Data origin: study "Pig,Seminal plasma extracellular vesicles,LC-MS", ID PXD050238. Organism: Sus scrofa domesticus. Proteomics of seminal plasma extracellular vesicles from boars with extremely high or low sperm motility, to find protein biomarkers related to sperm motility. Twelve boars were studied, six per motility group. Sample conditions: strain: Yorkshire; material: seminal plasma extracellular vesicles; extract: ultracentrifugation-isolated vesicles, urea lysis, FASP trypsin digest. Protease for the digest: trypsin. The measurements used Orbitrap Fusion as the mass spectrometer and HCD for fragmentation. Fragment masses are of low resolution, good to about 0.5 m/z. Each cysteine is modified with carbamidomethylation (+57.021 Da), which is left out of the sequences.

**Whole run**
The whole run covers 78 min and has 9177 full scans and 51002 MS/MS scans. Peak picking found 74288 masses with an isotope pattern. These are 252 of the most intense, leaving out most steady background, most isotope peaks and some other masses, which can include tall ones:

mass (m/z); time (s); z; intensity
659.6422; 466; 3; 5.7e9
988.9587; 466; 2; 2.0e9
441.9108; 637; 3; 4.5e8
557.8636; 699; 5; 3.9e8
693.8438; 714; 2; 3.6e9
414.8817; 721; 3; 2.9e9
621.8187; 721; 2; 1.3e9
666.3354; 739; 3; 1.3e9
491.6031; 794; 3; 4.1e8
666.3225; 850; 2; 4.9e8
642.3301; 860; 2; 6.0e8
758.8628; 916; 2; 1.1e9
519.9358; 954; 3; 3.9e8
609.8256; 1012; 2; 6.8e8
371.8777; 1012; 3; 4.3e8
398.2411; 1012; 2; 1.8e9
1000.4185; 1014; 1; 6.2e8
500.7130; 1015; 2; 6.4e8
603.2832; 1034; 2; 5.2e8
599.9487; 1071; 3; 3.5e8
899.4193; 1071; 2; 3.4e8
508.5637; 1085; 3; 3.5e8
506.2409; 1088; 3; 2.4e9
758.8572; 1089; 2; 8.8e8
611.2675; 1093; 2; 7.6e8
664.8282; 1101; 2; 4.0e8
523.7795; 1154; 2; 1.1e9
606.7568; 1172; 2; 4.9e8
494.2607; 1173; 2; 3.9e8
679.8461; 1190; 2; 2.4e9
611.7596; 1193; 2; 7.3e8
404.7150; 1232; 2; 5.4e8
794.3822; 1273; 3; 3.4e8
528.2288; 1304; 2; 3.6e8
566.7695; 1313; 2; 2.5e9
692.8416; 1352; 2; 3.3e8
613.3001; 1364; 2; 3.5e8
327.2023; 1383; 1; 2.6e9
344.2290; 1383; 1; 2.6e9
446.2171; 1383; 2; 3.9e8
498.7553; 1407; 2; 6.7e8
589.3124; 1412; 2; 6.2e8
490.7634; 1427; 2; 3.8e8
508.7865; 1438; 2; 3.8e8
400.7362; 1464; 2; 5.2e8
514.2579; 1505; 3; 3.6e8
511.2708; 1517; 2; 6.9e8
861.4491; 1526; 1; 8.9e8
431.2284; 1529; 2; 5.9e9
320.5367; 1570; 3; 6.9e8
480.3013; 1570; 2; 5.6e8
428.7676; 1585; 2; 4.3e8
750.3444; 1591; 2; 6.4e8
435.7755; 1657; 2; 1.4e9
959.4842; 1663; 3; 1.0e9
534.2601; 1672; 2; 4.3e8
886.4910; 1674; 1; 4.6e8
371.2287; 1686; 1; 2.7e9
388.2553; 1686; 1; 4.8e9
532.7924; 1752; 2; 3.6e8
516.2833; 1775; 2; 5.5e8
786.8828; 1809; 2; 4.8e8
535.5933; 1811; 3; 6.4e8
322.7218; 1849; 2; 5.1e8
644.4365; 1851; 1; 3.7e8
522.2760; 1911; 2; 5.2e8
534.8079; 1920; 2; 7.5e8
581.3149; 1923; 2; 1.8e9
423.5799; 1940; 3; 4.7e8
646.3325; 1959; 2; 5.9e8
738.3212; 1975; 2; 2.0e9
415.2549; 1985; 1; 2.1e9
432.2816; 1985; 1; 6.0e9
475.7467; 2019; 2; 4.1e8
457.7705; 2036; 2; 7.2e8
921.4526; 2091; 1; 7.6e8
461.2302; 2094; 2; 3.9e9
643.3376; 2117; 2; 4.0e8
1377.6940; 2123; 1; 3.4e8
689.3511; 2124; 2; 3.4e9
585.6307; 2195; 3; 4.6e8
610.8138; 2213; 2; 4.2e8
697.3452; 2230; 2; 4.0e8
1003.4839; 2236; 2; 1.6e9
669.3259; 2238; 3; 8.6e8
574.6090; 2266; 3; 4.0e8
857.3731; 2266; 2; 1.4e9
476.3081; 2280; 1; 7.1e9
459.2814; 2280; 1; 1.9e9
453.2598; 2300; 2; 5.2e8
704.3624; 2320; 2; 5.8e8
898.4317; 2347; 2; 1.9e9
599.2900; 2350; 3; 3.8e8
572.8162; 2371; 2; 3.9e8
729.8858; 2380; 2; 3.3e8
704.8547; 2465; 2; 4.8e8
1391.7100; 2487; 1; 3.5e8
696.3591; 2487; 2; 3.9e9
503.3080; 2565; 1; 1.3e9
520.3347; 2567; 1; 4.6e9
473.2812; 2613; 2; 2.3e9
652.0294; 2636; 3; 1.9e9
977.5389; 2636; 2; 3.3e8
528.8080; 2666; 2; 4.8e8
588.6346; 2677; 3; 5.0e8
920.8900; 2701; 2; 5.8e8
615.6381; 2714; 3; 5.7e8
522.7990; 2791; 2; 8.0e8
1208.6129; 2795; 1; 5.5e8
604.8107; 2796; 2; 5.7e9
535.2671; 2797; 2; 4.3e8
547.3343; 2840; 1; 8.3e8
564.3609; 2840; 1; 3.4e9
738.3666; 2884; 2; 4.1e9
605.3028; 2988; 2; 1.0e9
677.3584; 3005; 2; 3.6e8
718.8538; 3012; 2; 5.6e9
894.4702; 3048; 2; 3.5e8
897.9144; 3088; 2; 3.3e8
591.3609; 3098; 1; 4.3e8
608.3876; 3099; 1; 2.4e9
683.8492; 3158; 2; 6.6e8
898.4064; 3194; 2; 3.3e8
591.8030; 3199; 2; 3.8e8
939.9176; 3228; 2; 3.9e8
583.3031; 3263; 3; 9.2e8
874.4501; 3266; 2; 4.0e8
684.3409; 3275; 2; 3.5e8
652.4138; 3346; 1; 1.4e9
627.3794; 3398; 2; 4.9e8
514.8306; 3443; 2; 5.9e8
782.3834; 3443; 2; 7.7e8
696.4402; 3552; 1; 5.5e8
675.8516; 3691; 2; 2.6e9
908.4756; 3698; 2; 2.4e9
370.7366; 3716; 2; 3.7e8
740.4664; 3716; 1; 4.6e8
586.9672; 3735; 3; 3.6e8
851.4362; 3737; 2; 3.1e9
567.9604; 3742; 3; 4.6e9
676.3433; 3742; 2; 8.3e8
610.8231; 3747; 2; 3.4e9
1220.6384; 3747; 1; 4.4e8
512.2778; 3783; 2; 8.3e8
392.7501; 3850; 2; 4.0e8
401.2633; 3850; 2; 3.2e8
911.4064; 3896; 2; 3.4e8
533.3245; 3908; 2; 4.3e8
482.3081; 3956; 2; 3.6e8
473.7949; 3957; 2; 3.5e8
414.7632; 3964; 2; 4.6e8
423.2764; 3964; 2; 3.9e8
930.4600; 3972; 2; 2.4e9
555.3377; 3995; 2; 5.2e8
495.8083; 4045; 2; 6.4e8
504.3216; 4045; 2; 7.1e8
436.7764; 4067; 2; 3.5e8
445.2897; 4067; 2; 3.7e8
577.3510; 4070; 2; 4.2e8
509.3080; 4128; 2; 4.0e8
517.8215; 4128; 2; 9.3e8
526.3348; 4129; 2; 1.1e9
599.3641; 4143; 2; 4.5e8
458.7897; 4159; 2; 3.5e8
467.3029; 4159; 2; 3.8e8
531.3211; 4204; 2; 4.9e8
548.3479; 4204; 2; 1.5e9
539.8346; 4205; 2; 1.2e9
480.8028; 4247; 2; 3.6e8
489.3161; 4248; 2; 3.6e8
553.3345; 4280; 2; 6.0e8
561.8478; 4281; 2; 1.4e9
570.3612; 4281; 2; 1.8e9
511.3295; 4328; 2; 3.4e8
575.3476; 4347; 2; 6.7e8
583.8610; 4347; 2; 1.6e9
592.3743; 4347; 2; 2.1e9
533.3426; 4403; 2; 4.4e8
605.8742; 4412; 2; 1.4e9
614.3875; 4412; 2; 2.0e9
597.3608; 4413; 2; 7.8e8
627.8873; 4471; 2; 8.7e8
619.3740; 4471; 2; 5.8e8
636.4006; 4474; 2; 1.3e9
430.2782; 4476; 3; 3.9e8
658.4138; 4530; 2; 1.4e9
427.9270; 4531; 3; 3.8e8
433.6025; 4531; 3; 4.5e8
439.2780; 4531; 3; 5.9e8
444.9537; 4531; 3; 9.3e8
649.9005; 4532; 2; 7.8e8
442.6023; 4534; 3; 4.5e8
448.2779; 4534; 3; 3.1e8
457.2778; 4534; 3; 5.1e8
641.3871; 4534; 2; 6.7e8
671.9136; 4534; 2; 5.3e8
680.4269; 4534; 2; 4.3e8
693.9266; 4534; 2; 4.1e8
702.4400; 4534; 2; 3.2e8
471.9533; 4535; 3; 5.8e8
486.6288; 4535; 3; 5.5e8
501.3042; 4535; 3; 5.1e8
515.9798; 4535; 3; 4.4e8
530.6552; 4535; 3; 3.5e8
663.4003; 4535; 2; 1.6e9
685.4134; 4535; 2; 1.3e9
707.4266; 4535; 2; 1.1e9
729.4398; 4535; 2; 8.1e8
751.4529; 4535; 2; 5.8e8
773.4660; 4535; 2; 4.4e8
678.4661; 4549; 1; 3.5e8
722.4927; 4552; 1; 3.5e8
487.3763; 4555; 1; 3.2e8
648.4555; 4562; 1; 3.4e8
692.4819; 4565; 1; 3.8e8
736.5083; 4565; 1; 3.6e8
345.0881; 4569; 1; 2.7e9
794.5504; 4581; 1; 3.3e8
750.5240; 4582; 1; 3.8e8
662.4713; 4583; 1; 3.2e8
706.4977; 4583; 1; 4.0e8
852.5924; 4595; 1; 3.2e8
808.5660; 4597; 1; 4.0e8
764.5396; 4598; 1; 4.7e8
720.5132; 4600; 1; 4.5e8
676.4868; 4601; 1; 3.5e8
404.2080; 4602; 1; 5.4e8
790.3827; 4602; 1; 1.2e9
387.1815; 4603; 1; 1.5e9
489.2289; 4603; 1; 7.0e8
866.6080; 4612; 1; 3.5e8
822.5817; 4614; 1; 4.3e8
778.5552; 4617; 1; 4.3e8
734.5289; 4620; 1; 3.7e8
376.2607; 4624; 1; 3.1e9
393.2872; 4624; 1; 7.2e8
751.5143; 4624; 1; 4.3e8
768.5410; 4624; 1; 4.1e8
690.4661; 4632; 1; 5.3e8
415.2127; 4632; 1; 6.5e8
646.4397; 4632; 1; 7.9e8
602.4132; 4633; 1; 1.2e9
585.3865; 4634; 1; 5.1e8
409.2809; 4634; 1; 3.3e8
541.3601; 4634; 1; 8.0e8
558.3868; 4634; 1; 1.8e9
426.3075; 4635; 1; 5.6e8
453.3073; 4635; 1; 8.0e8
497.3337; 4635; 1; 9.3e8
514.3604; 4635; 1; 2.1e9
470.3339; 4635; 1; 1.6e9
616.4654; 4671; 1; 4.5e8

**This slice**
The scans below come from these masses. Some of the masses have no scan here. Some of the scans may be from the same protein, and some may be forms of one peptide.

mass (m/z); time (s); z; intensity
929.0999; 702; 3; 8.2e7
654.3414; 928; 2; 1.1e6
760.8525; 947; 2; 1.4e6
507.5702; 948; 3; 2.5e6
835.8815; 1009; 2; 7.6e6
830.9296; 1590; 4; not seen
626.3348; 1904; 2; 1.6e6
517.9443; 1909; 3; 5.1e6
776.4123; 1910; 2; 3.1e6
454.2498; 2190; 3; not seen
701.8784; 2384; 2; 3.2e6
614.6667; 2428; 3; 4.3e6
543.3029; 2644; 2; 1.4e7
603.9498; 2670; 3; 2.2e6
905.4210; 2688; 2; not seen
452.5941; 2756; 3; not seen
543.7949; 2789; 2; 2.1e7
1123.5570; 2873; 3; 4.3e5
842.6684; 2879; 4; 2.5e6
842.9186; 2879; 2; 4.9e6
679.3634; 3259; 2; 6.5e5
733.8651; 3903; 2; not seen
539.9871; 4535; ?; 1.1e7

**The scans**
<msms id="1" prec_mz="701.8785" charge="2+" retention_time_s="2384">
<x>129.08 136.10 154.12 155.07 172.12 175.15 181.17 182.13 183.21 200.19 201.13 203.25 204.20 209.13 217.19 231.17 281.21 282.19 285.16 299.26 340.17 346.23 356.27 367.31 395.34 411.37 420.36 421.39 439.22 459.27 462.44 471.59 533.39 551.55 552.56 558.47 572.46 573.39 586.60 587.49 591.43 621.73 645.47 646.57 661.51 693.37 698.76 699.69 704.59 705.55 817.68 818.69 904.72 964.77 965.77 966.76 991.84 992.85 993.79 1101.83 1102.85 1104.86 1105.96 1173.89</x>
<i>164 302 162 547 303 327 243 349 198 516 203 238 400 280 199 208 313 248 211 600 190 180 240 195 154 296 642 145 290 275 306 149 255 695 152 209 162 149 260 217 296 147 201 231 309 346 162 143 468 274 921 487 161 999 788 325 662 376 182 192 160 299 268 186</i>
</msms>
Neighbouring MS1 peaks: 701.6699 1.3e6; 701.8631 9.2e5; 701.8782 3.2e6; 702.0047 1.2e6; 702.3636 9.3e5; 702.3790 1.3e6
Top candidate: QAVISEELISEGK (prob. 99%)
Protein: ADP-sugar pyrophosphatase (NUDT5, A0A480XE17)
Marked peaks: y2+ +GK at 204.20, y4+ +SE at 420.36, y5+ +I at 533.39, y6+ +L at 646.57, b2+ +QA at 200.19, b3+ +V at 299.26, b2-H2O+ at 182.13, b3-H2O+ at 281.21, b4-NH3+ at 395.34, a2+ at 172.12, y4+ M+1 at 421.39

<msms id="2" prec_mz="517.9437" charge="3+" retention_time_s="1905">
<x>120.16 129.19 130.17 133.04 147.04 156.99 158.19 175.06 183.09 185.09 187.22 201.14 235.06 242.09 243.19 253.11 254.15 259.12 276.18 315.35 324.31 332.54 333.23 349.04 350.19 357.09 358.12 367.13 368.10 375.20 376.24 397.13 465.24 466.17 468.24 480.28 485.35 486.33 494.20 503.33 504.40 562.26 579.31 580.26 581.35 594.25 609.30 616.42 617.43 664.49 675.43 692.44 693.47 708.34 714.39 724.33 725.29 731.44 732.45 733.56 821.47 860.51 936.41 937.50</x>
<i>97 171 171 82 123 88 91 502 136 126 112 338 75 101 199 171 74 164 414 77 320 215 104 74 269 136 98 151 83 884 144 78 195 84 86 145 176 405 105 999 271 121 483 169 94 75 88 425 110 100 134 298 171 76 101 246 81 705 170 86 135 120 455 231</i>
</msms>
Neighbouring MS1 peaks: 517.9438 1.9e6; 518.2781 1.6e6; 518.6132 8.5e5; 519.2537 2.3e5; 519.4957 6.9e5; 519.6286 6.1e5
Top candidate: LVHDNLEDLQVTR (prob. 99%)
Protein: Polyamine-transporting ATPase 13A3 (ATP13A3, A0A8D1U434)
Marked peaks: y1+ +R at 175.06, y2+ +T at 276.18, y3+ +V at 375.20, y4+ +Q at 503.33, y5+ +L at 616.42, y6+ +D at 731.44, y7+ +E at 860.51, b3+ +LVH at 350.19, b4+ +D at 465.24, b5+ +N at 579.31, b6+ +L at 692.44, b7+ +E at 821.47, b8+ +D at 936.41, y2-NH3+ at 259.12, y6-NH3+ at 714.39, b5-NH3+ at 562.26, a2+ at 185.09, y3+ M+1 at 376.24, b4+ M+1 at 466.17, y4+ M+1 at 504.40, b5+ M+1 at 580.26, y5+ M+1 at 617.43, b6+ M+1 at 693.47, y6+ M+1 at 732.45, b8+ M+1 at 937.50

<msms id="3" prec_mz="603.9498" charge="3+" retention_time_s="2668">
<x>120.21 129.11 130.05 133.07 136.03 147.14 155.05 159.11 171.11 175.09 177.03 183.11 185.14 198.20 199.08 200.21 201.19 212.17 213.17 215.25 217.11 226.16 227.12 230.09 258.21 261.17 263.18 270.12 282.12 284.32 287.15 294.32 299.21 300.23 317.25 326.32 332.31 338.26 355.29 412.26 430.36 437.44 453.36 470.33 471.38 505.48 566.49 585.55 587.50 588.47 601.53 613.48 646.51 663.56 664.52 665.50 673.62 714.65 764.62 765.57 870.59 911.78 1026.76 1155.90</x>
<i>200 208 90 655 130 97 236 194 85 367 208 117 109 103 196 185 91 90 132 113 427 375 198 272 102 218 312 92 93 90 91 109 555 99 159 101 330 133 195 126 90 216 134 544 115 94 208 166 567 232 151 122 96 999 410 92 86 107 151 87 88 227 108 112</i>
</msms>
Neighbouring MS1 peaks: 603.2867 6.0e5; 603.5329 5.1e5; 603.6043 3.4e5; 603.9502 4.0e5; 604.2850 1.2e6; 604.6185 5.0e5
Top candidate: NDSIPQEDFTPEVYR (prob. 99%)
Protein: 1-phosphatidylinositol 4,5-bisphosphate phosphodiesterase (PLCB1, A0A4X1UKU8)
Marked peaks: y1+ +R at 175.09, y2+ +Y at 338.26, y3+ +V at 437.44, y4+ +E at 566.49, y5+ +P at 663.56, y5++ at 332.31, y6+ +T at 764.62, y7+ +F at 911.78, y8+ +D at 1026.76, b2+ +ND at 230.09, b3+ +S at 317.25, b4+ +I at 430.36, y5-NH3+ at 646.51, b2-H2O+ at 212.17, b2-NH3+ at 213.17, b3-H2O+ at 299.21, b4-H2O+ at 412.26, F immonium at 120.21, y5+ M+1 at 664.52, y6+ M+1 at 765.57

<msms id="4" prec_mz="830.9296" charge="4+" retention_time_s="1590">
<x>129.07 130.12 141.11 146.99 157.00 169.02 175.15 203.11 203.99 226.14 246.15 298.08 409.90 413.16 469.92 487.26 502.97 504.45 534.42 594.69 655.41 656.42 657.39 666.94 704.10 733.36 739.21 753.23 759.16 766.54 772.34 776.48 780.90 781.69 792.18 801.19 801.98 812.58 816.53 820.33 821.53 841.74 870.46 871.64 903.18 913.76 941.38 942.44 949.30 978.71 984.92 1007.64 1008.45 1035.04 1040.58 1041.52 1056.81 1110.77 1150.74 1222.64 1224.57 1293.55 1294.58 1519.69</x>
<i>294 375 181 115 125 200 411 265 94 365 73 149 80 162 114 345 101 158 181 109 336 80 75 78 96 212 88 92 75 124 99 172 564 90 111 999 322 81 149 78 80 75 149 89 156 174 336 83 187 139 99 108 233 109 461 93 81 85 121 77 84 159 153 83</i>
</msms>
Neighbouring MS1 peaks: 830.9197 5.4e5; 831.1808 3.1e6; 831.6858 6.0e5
Top candidate: TTPAEN(deam)GVNHTTSLAPKPPSQALHSQPAPGSVK (prob. 85%); or TTPAENGVN(deam)HTTSLAPKPPSQALHSQPAPGSVK (prob. 10%)
These differ only in where the modification sits.
Protein: 1-phosphatidylinositol 4,5-bisphosphate phosphodiesterase (PLCB1, A0A4X1UKU8)
Marked peaks for the first candidate: y1+ +K at 146.99, y2+ +V at 246.15, y5+ +PGS at 487.26, y7+ +PA at 655.41, y9+ +SQ at 870.46, y10+ +H at 1007.64, y10++ at 504.45, y16++ at 801.19, y16+++ at 534.42, y18++ +PK at 913.76, y27+++ at 903.18, y28+++ +N(deam) at 941.38, b2+ +TT at 203.11, b12+ at 1224.57, b23+++ at 772.34, y1-H2O+ at 129.07, y1-NH3+ at 130.12, b8-H2O+ at 753.23, b13-H2O+ at 1293.55, b21-H2O++ at 1056.81, a2+ at 175.15, y14++ or b14-H2O++ at 704.10, y19++ or b19-H2O++ at 949.30, y9+ M+1 at 871.64

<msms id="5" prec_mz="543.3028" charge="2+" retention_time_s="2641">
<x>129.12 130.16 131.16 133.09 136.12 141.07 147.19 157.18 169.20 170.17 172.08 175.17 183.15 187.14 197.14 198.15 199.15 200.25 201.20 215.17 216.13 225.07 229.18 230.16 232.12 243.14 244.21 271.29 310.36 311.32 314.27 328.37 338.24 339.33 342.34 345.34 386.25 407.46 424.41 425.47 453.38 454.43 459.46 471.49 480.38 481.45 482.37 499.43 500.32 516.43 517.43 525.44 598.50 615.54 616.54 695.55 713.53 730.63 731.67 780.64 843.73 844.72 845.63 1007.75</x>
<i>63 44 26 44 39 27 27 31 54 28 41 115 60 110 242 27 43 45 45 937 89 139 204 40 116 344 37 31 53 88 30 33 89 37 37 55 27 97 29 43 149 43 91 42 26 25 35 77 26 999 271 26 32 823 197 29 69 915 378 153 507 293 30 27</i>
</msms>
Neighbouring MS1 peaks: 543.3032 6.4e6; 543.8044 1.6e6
Top candidate: ELLDVGNIGR (prob. 99%)
Protein: 1-phosphatidylinositol 4,5-bisphosphate phosphodiesterase (PLCB1, A0A4X1UKU8)
Marked peaks: y1+ +R at 175.17, y2+ +G at 232.12, y3+ +I at 345.34, y4+ +N at 459.46, y5+ +G at 516.43, y6+ +V at 615.54, y7+ +D at 730.63, y8+ +L at 843.73, b2+ +EL at 243.14, b4+ +LD at 471.49, y1-H2O+ at 157.18, y5-NH3+ at 499.43, y6-NH3+ at 598.50, b3-H2O+ at 338.24, b4-H2O+ at 453.38, a2+ at 215.17, b4-H2O+ M+1 at 454.43, y5-NH3+ M+1 at 500.32, y5+ M+1 at 517.43, y6+ M+1 at 616.54, y7+ M+1 at 731.67, y8+ M+1 at 844.72

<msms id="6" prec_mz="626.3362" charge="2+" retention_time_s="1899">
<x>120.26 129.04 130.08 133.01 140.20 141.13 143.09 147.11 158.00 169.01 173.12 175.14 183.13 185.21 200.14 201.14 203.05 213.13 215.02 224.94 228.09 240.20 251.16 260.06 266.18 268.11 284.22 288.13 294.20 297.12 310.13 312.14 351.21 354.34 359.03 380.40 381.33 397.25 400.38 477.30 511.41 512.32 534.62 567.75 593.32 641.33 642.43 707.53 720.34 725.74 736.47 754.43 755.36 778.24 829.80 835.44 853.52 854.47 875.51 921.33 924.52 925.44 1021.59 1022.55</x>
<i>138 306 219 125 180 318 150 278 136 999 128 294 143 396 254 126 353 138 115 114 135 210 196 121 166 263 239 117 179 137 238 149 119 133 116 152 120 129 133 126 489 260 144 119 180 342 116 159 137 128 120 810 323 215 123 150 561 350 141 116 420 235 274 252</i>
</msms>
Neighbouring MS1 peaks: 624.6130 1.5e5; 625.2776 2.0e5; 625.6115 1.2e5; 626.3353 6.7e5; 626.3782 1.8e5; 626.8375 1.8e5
Top candidate: ETPAVLEDLHK (prob. 99%)
Protein: Polyamine-transporting ATPase 13A3 (ATP13A3, A0A8D1U434)
Marked peaks: y1+ +K at 147.11, y2+ +H at 284.22, y3+ +L at 397.25, y4+ +D at 512.32, y5+ +E at 641.33, y6+ +L at 754.43, y7+ +V at 853.52, y8+ +A at 924.52, y9+ +P at 1021.59, y9++ at 511.41, y1-H2O+ at 129.04, y2-H2O+ at 266.18, y7-H2O+ at 835.44, b2-H2O+ at 213.13, b3-H2O+ at 310.13, b6-H2O+ at 593.32, a2+ at 203.05, y5+ M+1 at 642.43, y6+ M+1 at 755.36, y7+ M+1 at 854.47, y8+ M+1 at 925.44

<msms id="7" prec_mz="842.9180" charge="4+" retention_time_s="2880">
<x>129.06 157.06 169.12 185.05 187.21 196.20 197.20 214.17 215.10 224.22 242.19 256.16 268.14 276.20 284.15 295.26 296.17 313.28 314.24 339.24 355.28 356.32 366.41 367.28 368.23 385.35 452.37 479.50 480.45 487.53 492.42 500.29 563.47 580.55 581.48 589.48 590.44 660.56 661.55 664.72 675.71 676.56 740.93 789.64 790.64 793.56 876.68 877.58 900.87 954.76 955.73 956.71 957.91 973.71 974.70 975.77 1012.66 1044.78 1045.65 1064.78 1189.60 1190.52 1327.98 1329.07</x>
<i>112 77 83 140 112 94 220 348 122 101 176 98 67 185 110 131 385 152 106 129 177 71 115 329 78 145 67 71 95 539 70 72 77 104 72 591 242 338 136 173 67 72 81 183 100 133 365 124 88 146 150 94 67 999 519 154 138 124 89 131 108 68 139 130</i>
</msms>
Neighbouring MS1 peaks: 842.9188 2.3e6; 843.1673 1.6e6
Top candidate: QLAALTLEDEEEVKKEVDPGEAPSEAPSETR at M+1 (prob. 99%)
Protein: 1-phosphatidylinositol 4,5-bisphosphate phosphodiesterase (PLCB1, A0A4X1UKU8)
Marked peaks: y2+ +TR at 276.20, y4+ +SE at 492.42, y5+ +P at 589.48, y6+ +A at 660.56, y7+ +E at 789.64, y8+ +S at 876.68, y9+ +P at 973.71, y9++ at 487.53, y10+ +A at 1044.78, y13+ +PGE at 1327.98, y13++ at 664.72, b2+ +QL at 242.19, b3+ +A at 313.28, b2-H2O+ at 224.22, b4-H2O+ at 366.41, b5-H2O+ at 479.50, b5-NH3+ at 480.45, b6-H2O+ at 580.55, b17-H2O++ at 954.76, a2+ at 214.17, y5++ or b3-H2O+ at 295.26, y5+ M+1 at 590.44, y6+ M+1 at 661.55, y7+ M+1 at 790.64, y8+ M+1 at 877.58, y9+ M+1 at 974.70, y10+ M+1 at 1045.65, y13+ M+1 at 1329.07

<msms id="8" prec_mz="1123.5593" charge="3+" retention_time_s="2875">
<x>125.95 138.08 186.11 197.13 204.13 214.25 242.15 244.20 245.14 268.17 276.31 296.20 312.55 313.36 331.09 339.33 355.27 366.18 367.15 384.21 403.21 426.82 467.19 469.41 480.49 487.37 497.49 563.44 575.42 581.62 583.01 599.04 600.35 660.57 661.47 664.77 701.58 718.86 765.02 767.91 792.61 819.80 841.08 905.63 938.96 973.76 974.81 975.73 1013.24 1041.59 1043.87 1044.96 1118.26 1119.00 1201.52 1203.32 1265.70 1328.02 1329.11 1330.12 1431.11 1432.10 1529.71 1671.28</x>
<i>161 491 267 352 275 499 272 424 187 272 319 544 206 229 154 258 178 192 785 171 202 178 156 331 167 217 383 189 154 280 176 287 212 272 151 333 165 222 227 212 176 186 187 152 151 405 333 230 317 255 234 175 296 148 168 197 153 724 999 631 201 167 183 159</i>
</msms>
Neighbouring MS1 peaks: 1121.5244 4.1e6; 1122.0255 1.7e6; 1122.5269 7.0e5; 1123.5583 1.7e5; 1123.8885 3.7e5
Top candidate: QLAALTLEDEEEVKKEVDPGEAPSEAPSETR at M+1 (prob. 90%)
Protein: 1-phosphatidylinositol 4,5-bisphosphate phosphodiesterase (PLCB1, A0A4X1UKU8)
Marked peaks: y2+ +TR at 276.31, y6+ at 660.57, y6++ at 331.09, y9+ +PSE at 973.76, y9++ at 487.37, y13+ at 1328.02, y13++ at 664.77, y24++ at 1329.11, b2+ +QL at 242.15, b3+ +A at 313.36, b4+ +A at 384.21, b5+ +L at 497.49, b5-NH3+ at 480.49, b6-NH3+ at 581.62, a2+ at 214.25, y6+ M+1 at 661.47

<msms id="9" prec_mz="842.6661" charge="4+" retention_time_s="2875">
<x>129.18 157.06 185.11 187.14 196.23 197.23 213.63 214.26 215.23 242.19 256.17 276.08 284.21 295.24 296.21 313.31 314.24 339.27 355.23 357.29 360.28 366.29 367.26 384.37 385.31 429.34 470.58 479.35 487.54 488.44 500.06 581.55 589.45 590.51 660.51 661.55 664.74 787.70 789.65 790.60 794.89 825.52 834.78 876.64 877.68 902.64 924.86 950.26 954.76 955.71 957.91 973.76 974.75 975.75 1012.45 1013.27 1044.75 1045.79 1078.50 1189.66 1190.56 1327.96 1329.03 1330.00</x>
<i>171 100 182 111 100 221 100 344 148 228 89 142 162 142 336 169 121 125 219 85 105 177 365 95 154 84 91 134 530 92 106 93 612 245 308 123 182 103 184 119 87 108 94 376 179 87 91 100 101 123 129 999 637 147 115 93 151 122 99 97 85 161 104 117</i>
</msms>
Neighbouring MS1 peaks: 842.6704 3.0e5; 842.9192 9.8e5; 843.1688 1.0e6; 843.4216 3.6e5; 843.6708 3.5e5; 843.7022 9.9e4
Top candidate: QLAALTLEDEEEVKKEVDPGEAPSEAPSETR (prob. 99%)
Protein: 1-phosphatidylinositol 4,5-bisphosphate phosphodiesterase (PLCB1, A0A4X1UKU8)
Marked peaks: y5+ at 589.45, y6+ +A at 660.51, y7+ +E at 789.65, y8+ +S at 876.64, y9+ +P at 973.76, y9++ at 487.54, y10+ +A at 1044.75, y13+ +PGE at 1327.96, y13++ at 664.74, y20++ at 1078.50, b2+ +QL at 242.19, b3+ +A at 313.31, b4+ +A at 384.37, b6-NH3+ at 581.55, b18-H2O++ at 1012.45, a2+ at 214.26, b9+ or y9-H2O+ at 955.71, y5+ M+1 at 590.51, y6+ M+1 at 661.55, y7+ M+1 at 790.60, y8+ M+1 at 877.68, y9+ M+1 at 974.75, y10+ M+1 at 1045.79, y13+ M+1 at 1329.03

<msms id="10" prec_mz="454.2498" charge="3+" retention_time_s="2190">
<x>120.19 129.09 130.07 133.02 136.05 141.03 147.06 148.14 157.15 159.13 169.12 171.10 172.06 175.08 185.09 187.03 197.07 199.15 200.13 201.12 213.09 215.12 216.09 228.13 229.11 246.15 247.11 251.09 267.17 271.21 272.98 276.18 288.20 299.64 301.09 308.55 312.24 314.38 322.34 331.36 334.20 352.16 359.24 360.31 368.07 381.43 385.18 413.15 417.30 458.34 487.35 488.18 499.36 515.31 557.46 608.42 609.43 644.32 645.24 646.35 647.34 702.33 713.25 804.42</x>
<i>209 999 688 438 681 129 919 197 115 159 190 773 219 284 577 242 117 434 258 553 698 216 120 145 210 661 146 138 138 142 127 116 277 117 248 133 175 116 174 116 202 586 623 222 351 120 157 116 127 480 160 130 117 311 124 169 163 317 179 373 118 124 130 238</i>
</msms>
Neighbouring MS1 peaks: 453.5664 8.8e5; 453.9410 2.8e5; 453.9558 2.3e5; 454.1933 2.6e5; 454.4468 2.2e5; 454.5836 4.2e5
Top candidate: TLHYECVVLVK (prob. 99%)
Protein: ADP-sugar pyrophosphatase (NUDT5, A0A480XE17)
Marked peaks: y1+ +K at 147.06, y2+ +V at 246.15, y3+ +L at 359.24, y4+ +V at 458.34, y5+ +V at 557.46, b2+ +TL at 215.12, b3+ +H at 352.16, b4+ +Y at 515.31, b5+ +E at 644.32, b6+ +C at 804.42, y1-H2O+ at 129.09, y2-H2O+ at 228.13, y2-NH3+ at 229.11, b3-H2O+ at 334.20, Y immonium at 136.05, y3+ M+1 at 360.31

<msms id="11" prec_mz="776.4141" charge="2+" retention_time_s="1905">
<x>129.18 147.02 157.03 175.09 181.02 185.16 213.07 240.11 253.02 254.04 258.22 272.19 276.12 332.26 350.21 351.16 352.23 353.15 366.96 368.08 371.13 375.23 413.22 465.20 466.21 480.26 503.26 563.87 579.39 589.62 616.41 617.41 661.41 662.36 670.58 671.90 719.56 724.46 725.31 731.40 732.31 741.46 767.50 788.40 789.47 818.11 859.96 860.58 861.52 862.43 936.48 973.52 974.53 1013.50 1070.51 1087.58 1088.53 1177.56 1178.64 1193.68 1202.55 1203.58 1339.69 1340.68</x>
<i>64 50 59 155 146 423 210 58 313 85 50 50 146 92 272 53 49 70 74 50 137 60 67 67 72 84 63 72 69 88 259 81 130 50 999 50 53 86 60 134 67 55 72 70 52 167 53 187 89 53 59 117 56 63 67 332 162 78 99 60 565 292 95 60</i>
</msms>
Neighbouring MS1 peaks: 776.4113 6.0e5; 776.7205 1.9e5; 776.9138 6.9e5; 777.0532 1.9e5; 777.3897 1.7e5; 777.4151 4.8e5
The same neutral mass as scan 2, in a different charge state and at about the same time. The peaks in common include scan 2's b8+, y1+, y2+, y3+, y4+, y5+, y6+ and y7+.
Top candidate: LVHDNLEDLQVTR (prob. 99%)
Protein: Polyamine-transporting ATPase 13A3 (ATP13A3, A0A8D1U434)
Marked peaks: y1+ +R at 175.09, y2+ +T at 276.12, y3+ +V at 375.23, y4+ +Q at 503.26, y5+ +L at 616.41, y6+ +D at 731.40, y7+ +E at 860.58, y8+ +L at 973.52, y9+ +N at 1087.58, y10+ +D at 1202.55, y11+ +H at 1339.69, y11++ at 670.58, b2+ +LV at 213.07, b3+ +H at 350.21, b4+ +D at 465.20, b5+ +N at 579.39, b8+ +LED at 936.48, b10+ +LQ at 1177.56, y1-H2O+ at 157.03, y2-H2O+ at 258.22, y9-NH3+ at 1070.51, y11-H2O++ at 661.41, b3-H2O+ at 332.26, a2+ at 185.16, precursor-H2O++ at 767.50, b3+ M+1 at 351.16, y5+ M+1 at 617.41, y6+ M+1 at 732.31, y7+ M+1 at 861.52, y8+ M+1 at 974.53, y9+ M+1 at 1088.53, y10+ M+1 at 1203.58, y11+ M+1 at 1340.68

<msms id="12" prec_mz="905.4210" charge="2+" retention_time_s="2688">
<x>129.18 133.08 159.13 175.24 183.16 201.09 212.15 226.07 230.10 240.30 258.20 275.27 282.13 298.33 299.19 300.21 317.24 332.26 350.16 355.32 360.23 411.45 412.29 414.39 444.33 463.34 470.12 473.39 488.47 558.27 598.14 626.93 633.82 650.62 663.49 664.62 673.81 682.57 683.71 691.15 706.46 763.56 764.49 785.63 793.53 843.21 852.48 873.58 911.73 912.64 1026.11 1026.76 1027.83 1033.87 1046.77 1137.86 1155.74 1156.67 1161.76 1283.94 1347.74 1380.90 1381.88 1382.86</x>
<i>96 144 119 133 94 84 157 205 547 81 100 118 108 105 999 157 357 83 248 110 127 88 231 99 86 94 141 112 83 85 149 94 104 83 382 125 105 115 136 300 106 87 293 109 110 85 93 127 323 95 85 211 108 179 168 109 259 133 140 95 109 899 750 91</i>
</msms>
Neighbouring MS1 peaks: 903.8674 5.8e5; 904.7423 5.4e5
Same neutral mass as scan 3, in a different charge state and at about the same time. Shared peaks include scan 3's b2+, b3+, y1+, y5+, y6+, y7+ and y8+.
Top candidate: NDSIPQEDFTPEVYR (prob. 99%)
Protein: 1-phosphatidylinositol 4,5-bisphosphate phosphodiesterase (PLCB1, A0A4X1UKU8)
Marked peaks: y1+ +R at 175.24, y5+ at 663.49, y6+ +T at 764.49, y7+ +F at 911.73, y8+ +D at 1026.76, y9+ +E at 1155.74, y10+ +Q at 1283.94, y11+ +P at 1380.90, y11++ at 691.15, b2+ +ND at 230.10, b3+ +S at 317.24, b9+ at 1046.77, b2-H2O+ at 212.15, b3-H2O+ at 299.19, b4-H2O+ at 412.29, y5+ M+1 at 664.62, y7+ M+1 at 912.64, y8+ M+1 at 1027.83, y9+ M+1 at 1156.67, y11+ M+1 at 1381.88

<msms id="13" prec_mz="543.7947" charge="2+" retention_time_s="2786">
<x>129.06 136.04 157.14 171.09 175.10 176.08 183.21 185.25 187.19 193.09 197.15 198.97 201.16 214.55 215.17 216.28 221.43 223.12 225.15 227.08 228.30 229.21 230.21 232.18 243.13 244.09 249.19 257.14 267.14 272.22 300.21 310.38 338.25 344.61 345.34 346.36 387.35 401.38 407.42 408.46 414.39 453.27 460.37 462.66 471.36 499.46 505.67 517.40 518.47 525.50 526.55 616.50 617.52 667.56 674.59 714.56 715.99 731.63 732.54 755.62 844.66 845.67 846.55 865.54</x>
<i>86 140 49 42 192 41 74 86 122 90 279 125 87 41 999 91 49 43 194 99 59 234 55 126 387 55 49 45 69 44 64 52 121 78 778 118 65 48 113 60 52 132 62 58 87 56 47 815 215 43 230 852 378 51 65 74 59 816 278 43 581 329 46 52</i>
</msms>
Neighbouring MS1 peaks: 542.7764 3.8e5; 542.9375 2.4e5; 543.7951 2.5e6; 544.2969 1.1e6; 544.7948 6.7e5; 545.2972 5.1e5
Against scan 5, the neutral mass is about 0.98 Da heavier. The peaks in common include scan 5's b2+, b4+, y1+, y2+ and y3+.
Top candidate: ELLDVGN(deam)IGR (prob. 98%)
Protein: 1-phosphatidylinositol 4,5-bisphosphate phosphodiesterase (PLCB1, A0A4X1UKU8)
Marked peaks: y1+ +R at 175.10, y2+ +G at 232.18, y3+ +I at 345.34, y4+ +N(deam) at 460.37, y5+ +G at 517.40, y6+ +V at 616.50, y7+ +D at 731.63, y8+ +L at 844.66, b2+ +EL at 243.13, b4+ +LD at 471.36, y1-H2O+ at 157.14, b2-H2O+ at 225.15, b3-H2O+ at 338.25, b4-H2O+ at 453.27, a2+ at 215.17, y5+ M+1 at 518.47, y6+ M+1 at 617.52, y7+ M+1 at 732.54, y8+ M+1 at 845.67

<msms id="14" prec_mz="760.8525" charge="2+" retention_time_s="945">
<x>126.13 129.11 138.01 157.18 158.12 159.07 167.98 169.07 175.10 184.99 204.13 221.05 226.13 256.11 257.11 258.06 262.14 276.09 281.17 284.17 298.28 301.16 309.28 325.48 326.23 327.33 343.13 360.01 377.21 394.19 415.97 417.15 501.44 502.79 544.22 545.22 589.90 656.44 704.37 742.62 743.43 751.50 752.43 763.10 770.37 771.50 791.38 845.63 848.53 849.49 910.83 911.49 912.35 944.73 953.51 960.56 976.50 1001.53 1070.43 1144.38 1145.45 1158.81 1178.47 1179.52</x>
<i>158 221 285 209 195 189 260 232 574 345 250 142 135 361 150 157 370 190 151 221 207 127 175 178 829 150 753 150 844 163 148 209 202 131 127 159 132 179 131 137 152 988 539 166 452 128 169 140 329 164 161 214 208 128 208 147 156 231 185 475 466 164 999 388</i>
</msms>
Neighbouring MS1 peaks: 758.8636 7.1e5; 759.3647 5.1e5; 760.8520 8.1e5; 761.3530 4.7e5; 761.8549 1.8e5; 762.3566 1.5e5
Top candidate: WRPQSDVCDTTR (prob. 99%)
Protein: Polyamine-transporting ATPase 13A3 (ATP13A3, A0A8D1U434)
Marked peaks: y1+ +R at 175.10, y2+ +T at 276.09, y3+ +T at 377.21, y8+ at 953.51, y10+ +PQ at 1178.47, y10++ at 589.90, b2+ +WR at 343.13, b6+ at 770.37, b9+ +VCD at 1144.38, y1-H2O+ at 157.18, b2-NH3+ at 326.23, b6+ M+1 at 771.50, y10+ M+1 at 1179.52

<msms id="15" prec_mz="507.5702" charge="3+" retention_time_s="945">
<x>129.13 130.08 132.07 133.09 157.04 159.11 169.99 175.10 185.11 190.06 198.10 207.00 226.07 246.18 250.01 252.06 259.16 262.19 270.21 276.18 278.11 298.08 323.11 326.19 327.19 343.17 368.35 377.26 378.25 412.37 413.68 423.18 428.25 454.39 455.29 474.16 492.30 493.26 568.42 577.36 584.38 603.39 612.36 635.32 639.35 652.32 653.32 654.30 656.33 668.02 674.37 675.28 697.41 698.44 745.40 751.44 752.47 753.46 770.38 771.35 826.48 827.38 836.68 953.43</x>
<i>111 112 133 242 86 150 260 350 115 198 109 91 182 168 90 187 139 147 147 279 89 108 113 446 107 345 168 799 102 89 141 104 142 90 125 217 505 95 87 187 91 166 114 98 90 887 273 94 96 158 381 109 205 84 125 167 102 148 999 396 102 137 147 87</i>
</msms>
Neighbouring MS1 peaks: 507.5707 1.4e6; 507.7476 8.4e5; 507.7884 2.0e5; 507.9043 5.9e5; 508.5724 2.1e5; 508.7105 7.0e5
The same neutral mass as scan 14, at another charge and at about the same time. Shared peaks include that scan's b2+, b6+, y1+, y2+, y3+ and y8+.
Top candidate: WRPQSDVCDTTR (prob. 99%)
Protein: Polyamine-transporting ATPase 13A3 (ATP13A3, A0A8D1U434)
Marked peaks: y1+ +R at 175.10, y2+ +T at 276.18, y3+ +T at 377.26, y4+ +D at 492.30, y5+ +C at 652.32, y6+ +V at 751.44, y8+ +SD at 953.43, y11++ +RPQ at 668.02, b2+ +WR at 343.17, b4+ +PQ at 568.42, b6+ +SD at 770.38, y2-NH3+ at 259.16, y5-NH3+ at 635.32, b2-NH3+ at 326.19, a3+ at 412.37, W immonium at 159.11, y3+ M+1 at 378.25, y4+ M+1 at 493.26, y5+ M+1 at 653.32, y6+ M+1 at 752.47, b6+ M+1 at 771.35

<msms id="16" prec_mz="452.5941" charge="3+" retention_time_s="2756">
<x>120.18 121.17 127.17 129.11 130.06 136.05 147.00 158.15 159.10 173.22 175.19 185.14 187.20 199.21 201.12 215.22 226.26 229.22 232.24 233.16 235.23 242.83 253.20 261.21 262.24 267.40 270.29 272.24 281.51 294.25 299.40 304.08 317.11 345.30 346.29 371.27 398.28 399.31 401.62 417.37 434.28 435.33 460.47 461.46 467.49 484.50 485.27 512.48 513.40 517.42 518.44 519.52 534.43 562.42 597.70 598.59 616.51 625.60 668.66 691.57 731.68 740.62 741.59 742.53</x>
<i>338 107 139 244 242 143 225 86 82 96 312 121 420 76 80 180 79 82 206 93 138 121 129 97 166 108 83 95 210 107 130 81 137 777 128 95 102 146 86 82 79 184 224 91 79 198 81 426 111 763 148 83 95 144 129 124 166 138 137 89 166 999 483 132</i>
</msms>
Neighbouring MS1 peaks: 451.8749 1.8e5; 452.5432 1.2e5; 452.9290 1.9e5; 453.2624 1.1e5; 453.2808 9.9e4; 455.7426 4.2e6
Relative to scan 13, the neutral mass is about 269.19 Da heavier. The peaks in common include that scan's y1+, y2+, y3+, y4+, y5+ and y6+. Moved by the same mass: scan 13's b2+ to 512.48 (b4+ here), b4+ to 740.62 (b6+ here).
Top candidate: LRELLDVGN(deam)IGR (prob. 98%)
Protein: 1-phosphatidylinositol 4,5-bisphosphate phosphodiesterase (PLCB1, A0A4X1UKU8)
Marked peaks: y1+ +R at 175.19, y2+ +G at 232.24, y3+ +I at 345.30, y4+ +N(deam) at 460.47, y5+ +G at 517.42, y6+ +V at 616.51, b2+ +LR at 270.29, b3+ +E at 399.31, b4+ +L at 512.48, b5+ +L at 625.60, b6+ +D at 740.62, y4+ M+1 at 461.46, b4+ M+1 at 513.40, y5+ M+1 at 518.44, b6+ M+1 at 741.59

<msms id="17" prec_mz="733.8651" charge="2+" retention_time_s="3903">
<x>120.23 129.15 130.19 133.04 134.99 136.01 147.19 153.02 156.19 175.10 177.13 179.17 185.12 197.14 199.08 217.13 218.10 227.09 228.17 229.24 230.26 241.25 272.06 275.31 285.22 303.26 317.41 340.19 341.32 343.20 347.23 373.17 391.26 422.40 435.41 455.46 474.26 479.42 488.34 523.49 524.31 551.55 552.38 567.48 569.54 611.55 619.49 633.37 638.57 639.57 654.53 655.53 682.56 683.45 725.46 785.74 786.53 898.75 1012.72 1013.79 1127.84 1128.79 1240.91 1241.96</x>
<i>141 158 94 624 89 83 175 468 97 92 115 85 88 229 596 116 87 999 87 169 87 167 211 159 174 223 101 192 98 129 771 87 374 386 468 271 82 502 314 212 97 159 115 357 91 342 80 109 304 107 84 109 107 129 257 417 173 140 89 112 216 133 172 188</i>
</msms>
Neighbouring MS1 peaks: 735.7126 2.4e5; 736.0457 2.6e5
Top candidate: PEIDNIFSEFGAK (prob. 99%)
Protein: 1-phosphatidylinositol 4,5-bisphosphate phosphodiesterase (PLCB1, A0A4X1UKU8)
Marked peaks: y1+ +K at 147.19, y3+ +GA at 275.31, y4+ +F at 422.40, y5+ +E at 551.55, y6+ +S at 638.57, y7+ +F at 785.74, y9+ +NI at 1012.72, y10+ +D at 1127.84, y11+ +I at 1240.91, b2+ +PE at 227.09, b3+ +I at 340.19, b4+ +D at 455.46, b5+ +N at 569.54, b6+ +I at 682.56, a2+ at 199.08, y8+ or b8-H2O+ at 898.75, F immonium at 120.23, y6+ M+1 at 639.57, y10+ M+1 at 1128.79

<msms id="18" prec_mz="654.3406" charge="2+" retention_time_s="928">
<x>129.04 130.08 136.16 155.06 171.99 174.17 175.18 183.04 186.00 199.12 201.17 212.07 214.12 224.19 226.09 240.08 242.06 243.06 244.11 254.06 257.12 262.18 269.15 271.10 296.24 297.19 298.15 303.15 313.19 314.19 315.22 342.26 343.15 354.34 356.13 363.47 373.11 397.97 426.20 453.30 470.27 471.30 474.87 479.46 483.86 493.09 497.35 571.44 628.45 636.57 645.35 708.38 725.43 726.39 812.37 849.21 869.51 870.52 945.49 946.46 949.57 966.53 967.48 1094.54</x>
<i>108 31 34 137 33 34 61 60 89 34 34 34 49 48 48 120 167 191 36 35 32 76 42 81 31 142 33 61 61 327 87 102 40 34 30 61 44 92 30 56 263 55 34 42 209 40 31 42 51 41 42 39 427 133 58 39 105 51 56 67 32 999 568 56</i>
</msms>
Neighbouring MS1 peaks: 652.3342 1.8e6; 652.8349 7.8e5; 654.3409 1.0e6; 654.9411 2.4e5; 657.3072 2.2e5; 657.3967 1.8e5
Top candidate: GGVGAPGSPGTPPTR (prob. 99%)
Protein: PPM-type phosphatase domain-containing protein (PPM1H, A0A8D0PQ24)
Marked peaks: y1+ +R at 175.18, y3+ +PT at 373.11, y4+ +P at 470.27, y5+ +T at 571.44, y6+ +G at 628.45, y7+ +P at 725.43, y8+ +S at 812.37, y9+ +G at 869.51, y10+ +P at 966.53, y10++ at 483.86, y12+ +GA at 1094.54, b3+ +GGV at 214.12, b4+ +G at 271.10, b5+ +A at 342.26, y3-NH3+ at 356.13, y4-NH3+ at 453.30, y7-NH3+ at 708.38, y8-H2O++ at 397.97, y10-NH3+ at 949.57, a4+ at 243.06, a5+ at 314.19, precursor-H2O++ at 645.35, y4+ M+1 at 471.30, y7+ M+1 at 726.39, y9+ M+1 at 870.52, y10+ M+1 at 967.48

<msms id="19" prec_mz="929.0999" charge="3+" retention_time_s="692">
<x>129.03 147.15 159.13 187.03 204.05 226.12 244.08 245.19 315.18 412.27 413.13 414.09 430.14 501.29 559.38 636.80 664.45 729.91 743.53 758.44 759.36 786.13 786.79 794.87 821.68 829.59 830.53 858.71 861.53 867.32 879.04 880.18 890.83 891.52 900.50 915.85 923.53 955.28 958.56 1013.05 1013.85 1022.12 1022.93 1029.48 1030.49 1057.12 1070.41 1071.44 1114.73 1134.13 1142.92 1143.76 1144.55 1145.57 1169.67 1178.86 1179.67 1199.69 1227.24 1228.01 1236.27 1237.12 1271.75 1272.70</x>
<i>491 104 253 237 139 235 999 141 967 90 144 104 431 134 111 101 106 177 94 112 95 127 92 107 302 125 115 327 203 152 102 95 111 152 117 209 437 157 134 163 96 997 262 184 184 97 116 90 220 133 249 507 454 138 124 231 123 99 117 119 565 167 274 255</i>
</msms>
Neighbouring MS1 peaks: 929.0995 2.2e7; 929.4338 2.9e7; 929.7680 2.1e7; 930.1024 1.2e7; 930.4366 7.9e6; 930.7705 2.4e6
Top candidate: DKQ(deam)GEYRFTTTQ(deam)PPQESVDWWGK (prob. 25%); or DKQ(deam)GEYRFTTTQPPQ(deam)ESVDWWGK (prob. 20%)
These differ only in where the modification sits.
Protein: Polyamine-transporting ATPase 13A3 (ATP13A3, A0A8D1U434), if the peptide is right
Marked peaks for the first candidate: y1+ +K at 147.15, y2+ +G at 204.05, y19++ at 1178.86, y21++ +Q(deam)G at 1271.75, b2+ +DK at 244.08, b4+ +Q(deam)G at 430.14, b16++ at 955.28, y1-H2O+ at 129.03, b2-H2O+ at 226.12, b4-H2O+ at 412.27, b4-NH3+ at 413.13, b3++ or y2-NH3+ at 187.03, b15++ or y22+++ at 890.83, precursor-H2O+++ at 923.53, W immonium at 159.13

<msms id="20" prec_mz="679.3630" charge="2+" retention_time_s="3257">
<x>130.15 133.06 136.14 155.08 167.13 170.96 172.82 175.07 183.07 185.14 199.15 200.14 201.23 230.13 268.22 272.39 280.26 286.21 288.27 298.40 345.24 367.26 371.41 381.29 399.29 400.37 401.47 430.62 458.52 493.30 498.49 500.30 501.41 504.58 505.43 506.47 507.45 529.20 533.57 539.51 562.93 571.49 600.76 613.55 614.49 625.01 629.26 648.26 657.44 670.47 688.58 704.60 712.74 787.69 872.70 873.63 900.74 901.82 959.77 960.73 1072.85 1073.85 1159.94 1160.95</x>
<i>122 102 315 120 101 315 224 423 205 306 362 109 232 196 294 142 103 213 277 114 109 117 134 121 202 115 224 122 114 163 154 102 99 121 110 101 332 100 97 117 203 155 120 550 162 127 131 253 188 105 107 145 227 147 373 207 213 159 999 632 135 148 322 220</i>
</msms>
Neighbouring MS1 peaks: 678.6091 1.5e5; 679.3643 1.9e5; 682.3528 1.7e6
Top candidate: TPSISCVPN(deam)LIR (prob. 98%)
Protein: Polyamine-transporting ATPase 13A3 (ATP13A3, A0A8D1U434)
Marked peaks: y1+ +R at 175.07, y2+ +I at 288.27, y3+ +L at 401.47, y5+ +PN(deam) at 613.55, y6+ +V at 712.74, y7+ +C at 872.70, y8+ +S at 959.77, y9+ +I at 1072.85, y10+ +S at 1159.94, y11++ +P at 629.26, b2+ +TP at 199.15, b3+ +S at 286.21, b4+ +I at 399.29, y4-H2O+ at 498.49, b3-H2O+ at 268.22, b4-H2O+ at 381.29, a4+ at 371.41, a5+ at 458.52, precursor-H2O++ at 670.47, y5+ M+1 at 614.49, y7+ M+1 at 873.63, y8+ M+1 at 960.73, y10+ M+1 at 1160.95

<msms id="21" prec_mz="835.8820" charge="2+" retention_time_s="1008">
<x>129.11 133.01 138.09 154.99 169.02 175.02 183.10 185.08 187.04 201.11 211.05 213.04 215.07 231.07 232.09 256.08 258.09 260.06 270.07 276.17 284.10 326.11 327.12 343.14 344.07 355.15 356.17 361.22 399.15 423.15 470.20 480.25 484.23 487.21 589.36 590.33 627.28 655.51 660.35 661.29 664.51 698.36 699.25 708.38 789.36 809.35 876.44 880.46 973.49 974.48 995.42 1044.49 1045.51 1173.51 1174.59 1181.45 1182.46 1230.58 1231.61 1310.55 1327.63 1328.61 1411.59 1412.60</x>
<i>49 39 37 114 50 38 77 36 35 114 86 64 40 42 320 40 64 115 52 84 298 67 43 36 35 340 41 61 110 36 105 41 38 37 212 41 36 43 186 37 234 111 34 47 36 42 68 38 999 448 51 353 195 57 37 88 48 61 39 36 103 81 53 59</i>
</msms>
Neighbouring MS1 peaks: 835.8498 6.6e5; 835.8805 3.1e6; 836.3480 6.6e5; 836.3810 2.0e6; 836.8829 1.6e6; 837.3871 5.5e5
Against scan 9, this peptide measures about 1696.89 Da lighter. The peaks in common include that scan's y6+, y7+, y8+, y9+, y9++, y10+, y13+ and y13++.
Top candidate: EVDPGEAPSEAPSETR (prob. 99%)
Protein: 1-phosphatidylinositol 4,5-bisphosphate phosphodiesterase (PLCB1, A0A4X1UKU8)
Marked peaks: y1+ +R at 175.02, y2+ +T at 276.17, y5+ +PSE at 589.36, y6+ +A at 660.35, y7+ +E at 789.36, y8+ +S at 876.44, y9+ +P at 973.49, y9++ at 487.21, y10+ +A at 1044.49, y11+ +E at 1173.51, y12+ +G at 1230.58, y13+ +P at 1327.63, y13++ at 664.51, b6+ at 627.28, b7+ +A at 698.36, y2-H2O+ at 258.09, y13-NH3+ at 1310.55, b2-H2O+ at 211.05, b3-H2O+ at 326.11, b4-H2O+ at 423.15, b5-H2O+ at 480.25, a2+ at 201.11, a5+ at 470.20, y5+ M+1 at 590.33, y6+ M+1 at 661.29, b7+ M+1 at 699.25, y9+ M+1 at 974.48, y10+ M+1 at 1045.51, y11+ M+1 at 1174.59, y12+ M+1 at 1231.61, y13+ M+1 at 1328.61

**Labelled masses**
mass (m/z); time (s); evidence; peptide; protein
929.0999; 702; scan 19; DKQ(deam)GEYRFTTTQ(deam)PPQESVDWWGK (only a guess); ATP13A3, if the peptide is right
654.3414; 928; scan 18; GGVGAPGSPGTPPTR; PPM1H
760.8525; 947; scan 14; WRPQSDVCDTTR; ATP13A3
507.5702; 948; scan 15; WRPQSDVCDTTR; ATP13A3
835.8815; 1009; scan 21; EVDPGEAPSEAPSETR; PLCB1
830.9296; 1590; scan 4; TTPAEN(deam)GVNHTTSLAPKPPSQALHSQPAPGSVK (site uncertain); PLCB1
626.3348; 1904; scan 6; ETPAVLEDLHK; ATP13A3
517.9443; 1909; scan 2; LVHDNLEDLQVTR; ATP13A3
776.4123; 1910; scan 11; LVHDNLEDLQVTR; ATP13A3
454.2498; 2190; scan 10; TLHYECVVLVK; NUDT5
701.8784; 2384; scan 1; QAVISEELISEGK; NUDT5
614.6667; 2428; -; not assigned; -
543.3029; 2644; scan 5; ELLDVGNIGR; PLCB1
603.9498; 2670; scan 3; NDSIPQEDFTPEVYR; PLCB1
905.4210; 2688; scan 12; NDSIPQEDFTPEVYR; PLCB1
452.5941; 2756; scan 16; LRELLDVGN(deam)IGR; PLCB1
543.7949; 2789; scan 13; ELLDVGN(deam)IGR; PLCB1
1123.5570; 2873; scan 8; QLAALTLEDEEEVKKEVDPGEAPSEAPSETR at M+1; PLCB1
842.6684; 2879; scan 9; QLAALTLEDEEEVKKEVDPGEAPSEAPSETR; PLCB1
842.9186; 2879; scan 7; QLAALTLEDEEEVKKEVDPGEAPSEAPSETR at M+1; PLCB1
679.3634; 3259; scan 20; TPSISCVPN(deam)LIR; ATP13A3
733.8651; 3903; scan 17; PEIDNIFSEFGAK; PLCB1
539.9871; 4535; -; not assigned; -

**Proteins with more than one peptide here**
- Scans 1 and 10: 2 peptides of ADP-sugar pyrophosphatase (NUDT5, A0A480XE17). These scans cover residues 15-27 and 71-81 of its 219 residues.
- Scans 2, 6, 11, 14, 15 and 20: 4 peptides of Polyamine-transporting ATPase 13A3 (ATP13A3, A0A8D1U434). These scans cover residues 785-795, 869-881, 971-982 and 1093-1104 of its 1312 residues. Scan 19 may belong here too.
- Scans 3, 4, 5, 7, 8, 9, 12, 13, 16, 17 and 21: 7 peptides of 1-phosphatidylinositol 4,5-bisphosphate phosphodiesterase (PLCB1, A0A4X1UKU8). These scans cover residues 86-97, 199-213, 223-235 and 826-889 of its 1216 residues.